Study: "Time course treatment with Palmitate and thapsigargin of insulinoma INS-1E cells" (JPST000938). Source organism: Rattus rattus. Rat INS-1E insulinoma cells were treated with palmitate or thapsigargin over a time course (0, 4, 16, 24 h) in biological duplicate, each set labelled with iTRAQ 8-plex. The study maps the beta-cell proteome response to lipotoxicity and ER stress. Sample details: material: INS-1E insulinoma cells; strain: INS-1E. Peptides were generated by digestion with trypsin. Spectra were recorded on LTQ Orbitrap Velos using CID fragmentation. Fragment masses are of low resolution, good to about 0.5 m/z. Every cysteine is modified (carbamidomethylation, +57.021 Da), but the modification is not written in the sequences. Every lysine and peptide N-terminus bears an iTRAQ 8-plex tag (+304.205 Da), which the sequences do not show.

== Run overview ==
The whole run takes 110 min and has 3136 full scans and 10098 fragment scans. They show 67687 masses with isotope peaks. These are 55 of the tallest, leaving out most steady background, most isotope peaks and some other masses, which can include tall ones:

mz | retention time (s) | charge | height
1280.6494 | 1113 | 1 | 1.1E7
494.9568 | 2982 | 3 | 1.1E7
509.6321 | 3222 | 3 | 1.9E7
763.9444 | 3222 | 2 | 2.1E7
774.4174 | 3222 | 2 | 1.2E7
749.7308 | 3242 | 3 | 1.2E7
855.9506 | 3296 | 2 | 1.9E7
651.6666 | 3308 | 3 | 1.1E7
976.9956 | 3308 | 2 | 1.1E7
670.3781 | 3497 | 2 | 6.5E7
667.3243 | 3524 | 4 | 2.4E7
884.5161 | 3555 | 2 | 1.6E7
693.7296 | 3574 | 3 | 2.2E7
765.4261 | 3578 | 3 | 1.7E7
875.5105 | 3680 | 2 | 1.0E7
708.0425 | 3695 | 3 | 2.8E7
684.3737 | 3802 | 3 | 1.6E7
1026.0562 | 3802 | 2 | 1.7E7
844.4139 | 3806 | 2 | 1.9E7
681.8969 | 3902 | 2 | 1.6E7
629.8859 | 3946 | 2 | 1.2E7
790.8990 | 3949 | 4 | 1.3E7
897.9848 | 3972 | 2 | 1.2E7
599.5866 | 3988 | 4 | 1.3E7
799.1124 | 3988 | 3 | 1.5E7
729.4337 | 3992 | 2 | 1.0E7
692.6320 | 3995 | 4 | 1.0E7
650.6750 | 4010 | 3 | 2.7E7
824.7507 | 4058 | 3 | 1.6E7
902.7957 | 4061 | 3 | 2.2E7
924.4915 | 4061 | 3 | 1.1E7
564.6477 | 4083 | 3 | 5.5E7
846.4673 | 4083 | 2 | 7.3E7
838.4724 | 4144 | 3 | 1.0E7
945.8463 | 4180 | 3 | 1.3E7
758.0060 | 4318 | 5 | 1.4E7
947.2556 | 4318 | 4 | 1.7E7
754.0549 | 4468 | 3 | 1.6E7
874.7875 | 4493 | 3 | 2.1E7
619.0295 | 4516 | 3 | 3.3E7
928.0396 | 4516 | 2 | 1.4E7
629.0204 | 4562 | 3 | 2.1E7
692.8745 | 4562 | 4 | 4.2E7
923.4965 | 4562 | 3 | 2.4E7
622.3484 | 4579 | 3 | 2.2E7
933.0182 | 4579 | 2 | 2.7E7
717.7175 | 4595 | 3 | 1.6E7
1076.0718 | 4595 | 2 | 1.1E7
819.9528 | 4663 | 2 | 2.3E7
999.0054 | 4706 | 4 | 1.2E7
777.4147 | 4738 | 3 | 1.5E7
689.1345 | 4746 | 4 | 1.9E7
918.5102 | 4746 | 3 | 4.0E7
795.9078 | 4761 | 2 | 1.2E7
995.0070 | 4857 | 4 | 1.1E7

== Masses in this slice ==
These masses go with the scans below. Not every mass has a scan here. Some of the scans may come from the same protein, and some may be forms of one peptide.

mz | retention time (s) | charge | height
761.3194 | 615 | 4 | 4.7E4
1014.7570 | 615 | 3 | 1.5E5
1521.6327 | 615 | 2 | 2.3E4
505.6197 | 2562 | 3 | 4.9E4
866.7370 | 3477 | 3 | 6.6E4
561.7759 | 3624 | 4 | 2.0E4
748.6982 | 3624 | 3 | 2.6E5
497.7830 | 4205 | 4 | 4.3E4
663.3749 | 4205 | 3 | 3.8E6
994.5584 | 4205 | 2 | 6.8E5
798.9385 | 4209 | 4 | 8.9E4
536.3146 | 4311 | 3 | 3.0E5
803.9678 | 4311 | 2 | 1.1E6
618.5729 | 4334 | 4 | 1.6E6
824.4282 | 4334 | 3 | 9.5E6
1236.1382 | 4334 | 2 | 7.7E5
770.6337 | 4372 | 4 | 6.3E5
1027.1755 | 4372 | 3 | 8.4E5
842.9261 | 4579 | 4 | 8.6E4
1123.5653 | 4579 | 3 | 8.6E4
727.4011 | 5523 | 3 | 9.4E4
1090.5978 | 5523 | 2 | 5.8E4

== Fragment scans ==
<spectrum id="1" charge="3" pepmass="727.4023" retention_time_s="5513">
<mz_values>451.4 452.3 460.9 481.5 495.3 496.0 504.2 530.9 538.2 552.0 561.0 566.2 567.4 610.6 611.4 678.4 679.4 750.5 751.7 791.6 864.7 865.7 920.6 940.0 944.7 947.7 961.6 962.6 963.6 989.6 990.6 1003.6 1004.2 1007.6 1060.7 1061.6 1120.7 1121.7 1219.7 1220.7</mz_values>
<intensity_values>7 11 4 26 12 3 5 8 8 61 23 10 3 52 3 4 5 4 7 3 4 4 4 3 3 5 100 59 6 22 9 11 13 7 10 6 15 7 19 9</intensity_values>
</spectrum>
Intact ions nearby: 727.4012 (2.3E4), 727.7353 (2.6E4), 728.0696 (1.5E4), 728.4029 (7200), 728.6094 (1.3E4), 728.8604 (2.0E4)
Marked peaks: 451.4 (y3 +YIR), 566.2 (y4 +D), 679.4 (y5 +L), 750.5 (y6 +A), 961.6 (y8 +PN), 481.5 (y8^2), 1060.7 (y9 +V), 530.9 (y9^2), 452.3 (b1 +F), 678.4 (b3 +PE), 791.6 (b4 +L), 920.6 (b5 +E), 1007.6 (b6 +S), 1120.7 (b7 +L), 561.0 (b7^2), 1219.7 (b8 +V), 610.6 (b8^2), 1003.6 (b15^2), 989.6 (b6-H2O), 567.4 (y4+i), 962.6 (y8+i), 990.6 (b6-H2O+i), 1061.6 (y9+i), 1121.7 (b7+i), 1220.7 (b8+i)
Best match: FPELESLVPNALDYIR - 99%
From: U4/U6 small nuclear ribonucleoprotein Prp31 (Prpf31, A6KS26, Rattus norvegicus)

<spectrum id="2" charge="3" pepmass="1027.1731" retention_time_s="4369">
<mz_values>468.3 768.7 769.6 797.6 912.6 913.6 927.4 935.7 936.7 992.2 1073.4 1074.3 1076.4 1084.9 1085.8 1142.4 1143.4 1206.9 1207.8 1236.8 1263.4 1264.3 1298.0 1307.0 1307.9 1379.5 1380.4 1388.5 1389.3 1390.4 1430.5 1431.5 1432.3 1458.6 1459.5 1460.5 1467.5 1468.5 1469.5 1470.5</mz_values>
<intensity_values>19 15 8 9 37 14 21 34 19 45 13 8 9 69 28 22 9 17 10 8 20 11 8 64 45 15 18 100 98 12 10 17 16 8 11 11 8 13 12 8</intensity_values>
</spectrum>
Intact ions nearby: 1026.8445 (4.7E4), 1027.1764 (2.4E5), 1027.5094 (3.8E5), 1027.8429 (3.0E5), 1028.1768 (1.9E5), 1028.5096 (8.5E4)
Marked peaks: 935.7 (y9), 768.7 (y14^2), 927.4 (y17^2 +TSE), 1084.9 (y20^2 +VSE), 1142.4 (y21^2 +D), 1263.4 (y23^2 +LE), 1307.0 (y24^2 +S), 468.3 (b1 +Y), 797.6 (b4 +SLE), 912.6 (b5 +D), 1073.4 (b16^2), 1206.9 (y11 or y22^2), 913.6 (b5+i), 936.7 (y9+i)
Best match: YSLEDVSETSEQSNRDAALAFLSSR - 90%
From: U5 small nuclear ribonucleoprotein TSSC4 (Tssc4, Q5XIB1, Rattus norvegicus)

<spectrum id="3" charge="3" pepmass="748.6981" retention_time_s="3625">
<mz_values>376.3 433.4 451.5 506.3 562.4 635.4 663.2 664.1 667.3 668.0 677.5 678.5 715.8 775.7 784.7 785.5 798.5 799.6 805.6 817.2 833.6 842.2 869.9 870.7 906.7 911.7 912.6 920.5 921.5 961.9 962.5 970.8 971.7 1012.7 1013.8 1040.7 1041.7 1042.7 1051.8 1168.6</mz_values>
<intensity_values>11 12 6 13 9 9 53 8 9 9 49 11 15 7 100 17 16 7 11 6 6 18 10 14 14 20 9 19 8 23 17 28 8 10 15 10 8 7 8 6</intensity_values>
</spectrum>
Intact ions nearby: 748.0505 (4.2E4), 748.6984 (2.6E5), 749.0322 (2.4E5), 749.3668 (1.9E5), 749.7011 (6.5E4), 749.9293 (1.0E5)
Marked peaks: 506.3 (y3 +LW[+31.9898]R), 635.4 (y4 +E), 798.5 (y5 +Y), 911.7 (y6 +L), 1040.7 (y7 +E), 1168.6 (y8 +Q), 663.2 (y9^2 +R), 784.7 (y12^2 +GAD), 842.2 (y13^2 +D), 906.7 (y14^2 +E), 433.4 (b1 +Q), 562.4 (b2 +E), 677.5 (b3 +D), 920.5 (b6 +GAD), 667.3 (b9^2 +RQE), 869.9 (b12^2 +LYE), 376.3 (y2-NH3), 805.6 (b11^2 or b5), 678.5 (b3+i), 799.6 (y5+i), 912.6 (y6+i), 921.5 (b6+i), 1041.7 (y7+i)
Best match: QEDGADRQELYELW[+31.9898]R - 85%
From: SKI3 subunit of superkiller complex (Skic3, D3ZL50, Rattus norvegicus)

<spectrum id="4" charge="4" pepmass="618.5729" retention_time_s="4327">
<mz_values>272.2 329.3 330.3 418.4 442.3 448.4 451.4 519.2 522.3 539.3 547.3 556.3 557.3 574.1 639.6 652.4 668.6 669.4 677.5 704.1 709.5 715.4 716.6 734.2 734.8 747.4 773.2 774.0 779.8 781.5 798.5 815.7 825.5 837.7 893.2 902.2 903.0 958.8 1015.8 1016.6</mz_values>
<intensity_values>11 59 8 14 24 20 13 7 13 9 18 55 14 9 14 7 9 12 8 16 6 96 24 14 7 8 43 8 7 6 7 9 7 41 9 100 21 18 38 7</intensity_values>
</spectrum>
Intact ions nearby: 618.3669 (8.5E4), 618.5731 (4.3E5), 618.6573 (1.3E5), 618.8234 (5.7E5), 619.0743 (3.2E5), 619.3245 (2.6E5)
Marked peaks: 272.2 (y2 +PR), 329.3 (y3 +G), 442.3 (y4 +L), 556.3 (y5 +N), 669.4 (y6 +L), 798.5 (y7 +E), 418.4 (b1 +I), 547.3 (b2 +E), 825.5 (b4 +YD), 773.2 (b10^2), 837.7 (b11^2 +E), 902.2 (b12^2 +E), 958.8 (b13^2 +L), 1015.8 (b14^2 +N), 539.3 (y5-NH3), 652.4 (y6-NH3), 781.5 (y7-NH3), 893.2 (b12-H2O^2), 557.3 (y5+i)
Best match: IEYDAYRTDLEELNLGPR - 99%
From: Arfaptin-1 (Arfip1, Q9JHU5, Rattus norvegicus)

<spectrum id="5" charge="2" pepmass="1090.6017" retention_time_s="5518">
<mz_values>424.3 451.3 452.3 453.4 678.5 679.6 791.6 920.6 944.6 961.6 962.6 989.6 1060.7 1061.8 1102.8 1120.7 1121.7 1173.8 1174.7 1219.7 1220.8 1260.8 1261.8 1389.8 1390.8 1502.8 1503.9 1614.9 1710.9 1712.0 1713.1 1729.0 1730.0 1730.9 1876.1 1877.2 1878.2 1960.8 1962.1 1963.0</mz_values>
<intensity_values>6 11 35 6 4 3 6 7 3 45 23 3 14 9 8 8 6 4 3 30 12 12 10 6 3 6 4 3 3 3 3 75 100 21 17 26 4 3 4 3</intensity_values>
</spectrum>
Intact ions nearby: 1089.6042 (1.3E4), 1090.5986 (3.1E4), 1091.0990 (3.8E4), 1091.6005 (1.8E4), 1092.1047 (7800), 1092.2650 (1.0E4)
Same neutral mass as scan 1, in a different charge state and at about the same time. Recurring here: scan 1's b3, b4, b5, b7, b8, y3, y8 and y9.
Marked peaks: 451.3 (y3 +YIR), 961.6 (y8), 1060.7 (y9 +V), 1173.8 (y10 +L), 1260.8 (y11 +S), 1389.8 (y12 +E), 1502.8 (y13 +L), 1729.0 (y15 +PE), 452.3 (b1 +F), 678.5 (b3 +PE), 791.6 (b4 +L), 920.6 (b5 +E), 1120.7 (b7 +SL), 1219.7 (b8 +V), 1730.0 (b13), 944.6 (y8-NH3), 1710.9 (y15-H2O), 989.6 (b6-H2O), 1102.8 (b7-H2O), 1713.1 (b13-NH3), 1876.1 (b14-NH3), 424.3 (a1), 453.4 (b1+i), 962.6 (y8+i), 1061.8 (y9+i), 1121.7 (b7+i), 1174.7 (y10+i), 1220.8 (b8+i), 1261.8 (y11+i), 1390.8 (y12+i), 1503.9 (y13+i), 1730.9 (b13+i)
Best match: FPELESLVPNALDYIR - 99%
From: U4/U6 small nuclear ribonucleoprotein Prp31 (Prpf31, A6KS26, Rattus norvegicus)

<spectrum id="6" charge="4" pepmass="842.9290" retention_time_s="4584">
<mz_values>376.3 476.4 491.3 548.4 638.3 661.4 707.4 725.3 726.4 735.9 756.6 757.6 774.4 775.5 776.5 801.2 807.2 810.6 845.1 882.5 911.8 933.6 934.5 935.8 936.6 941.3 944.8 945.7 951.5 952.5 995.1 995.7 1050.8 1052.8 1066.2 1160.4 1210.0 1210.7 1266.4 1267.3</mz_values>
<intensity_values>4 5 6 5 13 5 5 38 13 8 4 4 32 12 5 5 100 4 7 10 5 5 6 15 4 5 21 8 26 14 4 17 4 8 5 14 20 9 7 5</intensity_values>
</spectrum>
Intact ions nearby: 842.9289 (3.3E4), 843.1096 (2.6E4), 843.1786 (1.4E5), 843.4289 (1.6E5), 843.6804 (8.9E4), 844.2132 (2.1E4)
Marked peaks: 491.3 (y4), 638.3 (y5 +M[+15.9949]), 725.3 (y6 +S), 951.5 (y8 +IL), 476.4 (y8^2), 944.8 (b14^2), 995.1 (b15^2 +T), 1052.8 (b16^2 +D), 1160.4 (b18^2 +TN), 1210.0 (b19^2 +V), 1266.4 (b20^2 +I), 707.4 (y6-H2O), 933.6 (y8-H2O), 934.5 (y8-NH3), 935.8 (b14-H2O^2), 726.4 (y6+i), 952.5 (y8+i)
Best match: VLYDAEISQIHQSVTDTNVILSM[+15.9949]DNSR - 90%
From: Keratin, type II cytoskeletal 2 epidermal (KRT2, P35908, Homo sapiens) (or a close relative), a common contaminant

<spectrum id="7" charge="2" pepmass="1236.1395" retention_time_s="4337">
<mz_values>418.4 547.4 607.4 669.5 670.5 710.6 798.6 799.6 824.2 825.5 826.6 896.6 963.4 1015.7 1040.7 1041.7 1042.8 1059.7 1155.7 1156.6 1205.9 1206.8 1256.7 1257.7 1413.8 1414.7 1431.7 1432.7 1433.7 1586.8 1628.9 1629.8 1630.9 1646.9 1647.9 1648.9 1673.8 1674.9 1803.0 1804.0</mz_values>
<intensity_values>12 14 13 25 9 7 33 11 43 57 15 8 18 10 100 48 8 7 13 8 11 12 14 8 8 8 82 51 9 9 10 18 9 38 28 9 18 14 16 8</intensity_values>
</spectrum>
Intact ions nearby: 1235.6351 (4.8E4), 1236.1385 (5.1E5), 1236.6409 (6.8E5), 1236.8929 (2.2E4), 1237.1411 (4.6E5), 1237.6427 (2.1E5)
The same neutral mass as scan 4, in a different charge state and at about the same time. Recurring here: scan 4's b1, b2, b4, b14^2, y6 and y7.
Marked peaks: 669.5 (y6), 798.6 (y7 +E), 1040.7 (y9 +LE), 1155.7 (y10 +D), 1256.7 (y11 +T), 1646.9 (y14 +AYR), 824.2 (y14^2), 963.4 (y16^2 +YD), 418.4 (b1 +I), 547.4 (b2 +E), 710.6 (b3 +Y), 825.5 (b4 +D), 896.6 (b5 +A), 1059.7 (b6 +Y), 1431.7 (b9 +RTD), 1673.8 (b11 +LE), 1803.0 (b12 +E), 1015.7 (b14^2 +LN), 1628.9 (y14-H2O), 1629.8 (y14-NH3), 1413.8 (b9-H2O), 1414.7 (b9-NH3), 670.5 (y6+i), 799.6 (y7+i), 826.6 (b4+i), 1041.7 (y9+i), 1156.6 (y10+i), 1257.7 (y11+i), 1432.7 (b9+i), 1630.9 (y14-NH3+i), 1647.9 (y14+i), 1674.9 (b11+i), 1804.0 (b12+i)
Best match: IEYDAYRTDLEELNLGPR - 99%
From: Arfaptin-1 (Arfip1, Q9JHU5, Rattus norvegicus)

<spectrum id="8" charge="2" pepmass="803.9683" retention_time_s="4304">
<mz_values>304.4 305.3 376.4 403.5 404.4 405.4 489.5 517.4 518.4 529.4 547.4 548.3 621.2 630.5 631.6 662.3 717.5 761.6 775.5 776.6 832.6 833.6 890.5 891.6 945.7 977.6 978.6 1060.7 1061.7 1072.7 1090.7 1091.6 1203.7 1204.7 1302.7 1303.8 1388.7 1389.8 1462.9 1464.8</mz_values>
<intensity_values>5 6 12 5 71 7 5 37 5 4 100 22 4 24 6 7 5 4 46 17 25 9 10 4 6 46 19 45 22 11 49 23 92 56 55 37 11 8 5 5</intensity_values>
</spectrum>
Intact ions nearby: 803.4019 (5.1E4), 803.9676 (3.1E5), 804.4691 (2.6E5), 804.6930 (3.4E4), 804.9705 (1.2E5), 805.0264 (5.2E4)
Marked peaks: 547.4 (y5), 662.3 (y6 +D), 775.5 (y7 +I), 890.5 (y8 +D), 977.6 (y9 +S), 1090.7 (y10 +I), 1203.7 (y11 +I), 404.4 (b1 +V), 517.4 (b2 +I), 630.5 (b3 +I), 717.5 (b4 +S), 832.6 (b5 +D), 945.7 (b6 +I), 1060.7 (b7 +D), 529.4 (y5-H2O), 1072.7 (y10-H2O), 376.4 (a1), 489.5 (a2), 405.4 (b1+i), 518.4 (b2+i), 548.3 (y5+i), 631.6 (b3+i), 776.6 (y7+i), 833.6 (b5+i), 891.6 (y8+i), 978.6 (y9+i), 1061.7 (b7+i), 1091.6 (y10+i), 1204.7 (y11+i)
Best match: VIISDIDGTITR - 99%
From: phosphatidate phosphatase (Lpin1, A6HAS6, Rattus norvegicus)

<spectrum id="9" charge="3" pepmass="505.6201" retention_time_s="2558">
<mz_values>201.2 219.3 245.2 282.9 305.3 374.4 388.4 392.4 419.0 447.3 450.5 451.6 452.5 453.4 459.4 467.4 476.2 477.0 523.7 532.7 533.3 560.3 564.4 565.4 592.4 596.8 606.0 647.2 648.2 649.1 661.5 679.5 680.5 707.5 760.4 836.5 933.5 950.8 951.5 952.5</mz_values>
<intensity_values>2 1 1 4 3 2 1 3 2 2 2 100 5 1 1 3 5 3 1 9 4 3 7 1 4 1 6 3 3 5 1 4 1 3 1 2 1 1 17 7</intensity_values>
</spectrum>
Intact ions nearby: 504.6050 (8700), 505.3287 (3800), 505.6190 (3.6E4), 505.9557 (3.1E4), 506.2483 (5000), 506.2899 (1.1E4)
Marked peaks: 451.6 (y1 +K), 282.9 (y2^2 +L), 679.5 (y3 +D), 392.4 (b1 +S), 592.4 (b3 +LS), 707.5 (b4 +D), 836.5 (b5 +E), 951.5 (b6 +D), 532.7 (b7^2 +L), 467.4 (b6-H2O^2), 452.5 (y1+i), 680.5 (y3+i), 952.5 (b6+i)
Best match: SLSDEDLK - 80%
From: Pleckstrin and Sec7 domain containing 3 (Psd3, A0A8I5Y8H6, Rattus norvegicus), if the peptide is right

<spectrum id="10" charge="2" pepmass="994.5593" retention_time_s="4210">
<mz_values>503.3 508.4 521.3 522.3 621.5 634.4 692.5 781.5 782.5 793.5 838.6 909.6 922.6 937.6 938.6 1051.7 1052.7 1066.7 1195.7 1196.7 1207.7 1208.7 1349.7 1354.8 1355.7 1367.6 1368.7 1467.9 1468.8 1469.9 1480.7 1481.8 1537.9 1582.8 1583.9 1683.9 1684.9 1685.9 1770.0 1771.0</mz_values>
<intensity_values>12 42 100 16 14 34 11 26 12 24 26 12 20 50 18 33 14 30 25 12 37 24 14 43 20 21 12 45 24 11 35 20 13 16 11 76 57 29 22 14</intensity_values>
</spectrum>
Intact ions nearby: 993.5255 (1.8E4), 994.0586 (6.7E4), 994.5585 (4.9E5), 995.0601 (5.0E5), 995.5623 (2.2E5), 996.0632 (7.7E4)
Marked peaks: 508.4 (y2 +GK), 621.5 (y3 +I), 692.5 (y4 +A), 793.5 (y5 +T), 922.6 (y6 +E), 1051.7 (y7 +E), 1207.7 (y9 +GV), 1354.8 (y10 +F), 1467.9 (y11 +I), 1582.8 (y12 +D), 521.3 (b2 +TD), 634.4 (b3 +I), 781.5 (b4 +F), 838.6 (b5 +G), 937.6 (b6 +V), 1066.7 (b7 +E), 1195.7 (b8 +E), 1367.6 (b10 +TA), 1480.7 (b11 +I), 1537.9 (b12 +G), 503.3 (b2-H2O), 1349.7 (b10-H2O), 909.6 (a6), 522.3 (b2+i), 782.5 (b4+i), 938.6 (b6+i), 1052.7 (y7+i), 1196.7 (b8+i), 1208.7 (y9+i), 1355.7 (y10+i), 1368.7 (b10+i), 1468.8 (y11+i), 1481.8 (b11+i), 1583.9 (y12+i)
Best match: TDIFGVEETAIGK - 99%
From: Splicing factor 3A subunit 1 (Sf3a1, D3ZQM0, Rattus norvegicus)

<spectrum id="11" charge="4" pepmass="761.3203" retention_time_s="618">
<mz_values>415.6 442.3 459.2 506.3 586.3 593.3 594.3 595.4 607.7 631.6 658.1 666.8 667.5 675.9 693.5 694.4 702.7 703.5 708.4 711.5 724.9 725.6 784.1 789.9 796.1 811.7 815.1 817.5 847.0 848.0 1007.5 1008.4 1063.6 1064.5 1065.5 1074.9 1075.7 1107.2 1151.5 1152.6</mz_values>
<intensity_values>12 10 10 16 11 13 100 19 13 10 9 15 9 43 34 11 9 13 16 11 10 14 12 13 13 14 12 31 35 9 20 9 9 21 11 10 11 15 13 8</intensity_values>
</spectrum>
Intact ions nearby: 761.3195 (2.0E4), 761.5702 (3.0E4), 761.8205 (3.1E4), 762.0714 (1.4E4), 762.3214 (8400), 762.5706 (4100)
Marked peaks: 506.3 (y4), 708.4 (y6 +SD), 1007.5 (y9 +PSD), 1064.5 (y10 +G), 1151.5 (y11 +S), 847.0 (y16^2), 1063.6 (y21^2), 1107.2 (y22^2 +S), 817.5 (y24^3 +VH), 594.3 (b3 +SSD), 693.5 (b4 +V), 459.2 (b6^2 +HS), 675.9 (b11^2), 711.5 (b12^2 +A), 595.4 (b3+i), 694.4 (b4+i), 1008.4 (y9+i), 1065.5 (y10+i), 1152.6 (y11+i)
Best match: SSDVHSSGSSDAHM[+15.9949]DASGPSDSDM[+15.9949]PSR - 90%
From: U2 snRNP-associated SURP motif-containing protein (U2surp, A0A8I5ZXP5, Rattus norvegicus)

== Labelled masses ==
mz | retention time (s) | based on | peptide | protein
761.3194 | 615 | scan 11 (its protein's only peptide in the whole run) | SSDVHSSGSSDAHM[+15.9949]DASGPSDSDM[+15.9949]PSR | U2surp (rests on one peptide)
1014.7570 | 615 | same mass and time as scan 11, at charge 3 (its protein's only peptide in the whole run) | SSDVHSSGSSDAHM[+15.9949]DASGPSDSDM[+15.9949]PSR | U2surp (rests on one peptide)
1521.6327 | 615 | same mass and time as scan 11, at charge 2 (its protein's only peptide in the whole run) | SSDVHSSGSSDAHM[+15.9949]DASGPSDSDM[+15.9949]PSR | U2surp (rests on one peptide)
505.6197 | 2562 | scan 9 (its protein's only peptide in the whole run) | SLSDEDLK (uncertain) | Psd3, if the peptide is right (rests on one peptide)
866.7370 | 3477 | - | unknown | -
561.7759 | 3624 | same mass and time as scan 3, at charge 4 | QEDGADRQELYELW[+31.9898]R | Skic3
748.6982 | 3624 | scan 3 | QEDGADRQELYELW[+31.9898]R | Skic3
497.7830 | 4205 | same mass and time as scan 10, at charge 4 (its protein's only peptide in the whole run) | TDIFGVEETAIGK | Sf3a1 (rests on one peptide)
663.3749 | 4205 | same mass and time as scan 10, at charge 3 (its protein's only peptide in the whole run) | TDIFGVEETAIGK | Sf3a1 (rests on one peptide)
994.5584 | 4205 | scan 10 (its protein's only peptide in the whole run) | TDIFGVEETAIGK | Sf3a1 (rests on one peptide)
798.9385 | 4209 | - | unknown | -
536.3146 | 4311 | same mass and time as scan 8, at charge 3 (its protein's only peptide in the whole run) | VIISDIDGTITR | Lpin1 (rests on one peptide)
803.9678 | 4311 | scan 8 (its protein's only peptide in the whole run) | VIISDIDGTITR | Lpin1 (rests on one peptide)
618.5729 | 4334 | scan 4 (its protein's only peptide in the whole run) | IEYDAYRTDLEELNLGPR | Arfip1 (rests on one peptide)
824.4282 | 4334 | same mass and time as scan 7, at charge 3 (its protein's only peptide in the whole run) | IEYDAYRTDLEELNLGPR | Arfip1 (rests on one peptide)
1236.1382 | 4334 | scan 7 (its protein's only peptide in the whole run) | IEYDAYRTDLEELNLGPR | Arfip1 (rests on one peptide)
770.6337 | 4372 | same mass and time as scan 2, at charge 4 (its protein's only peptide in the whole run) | YSLEDVSETSEQSNRDAALAFLSSR | Tssc4 (rests on one peptide)
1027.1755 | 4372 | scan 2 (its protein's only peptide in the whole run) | YSLEDVSETSEQSNRDAALAFLSSR | Tssc4 (rests on one peptide)
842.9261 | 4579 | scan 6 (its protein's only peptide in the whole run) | VLYDAEISQIHQSVTDTNVILSM[+15.9949]DNSR | KRT2 of Homo sapiens (or a close relative), a contaminant (rests on one peptide)
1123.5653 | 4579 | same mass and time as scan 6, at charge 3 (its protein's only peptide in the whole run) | VLYDAEISQIHQSVTDTNVILSM[+15.9949]DNSR | KRT2 of Homo sapiens (or a close relative), a contaminant (rests on one peptide)
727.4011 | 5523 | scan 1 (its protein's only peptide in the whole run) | FPELESLVPNALDYIR | Prpf31 (rests on one peptide)
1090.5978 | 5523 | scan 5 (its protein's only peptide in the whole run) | FPELESLVPNALDYIR | Prpf31 (rests on one peptide)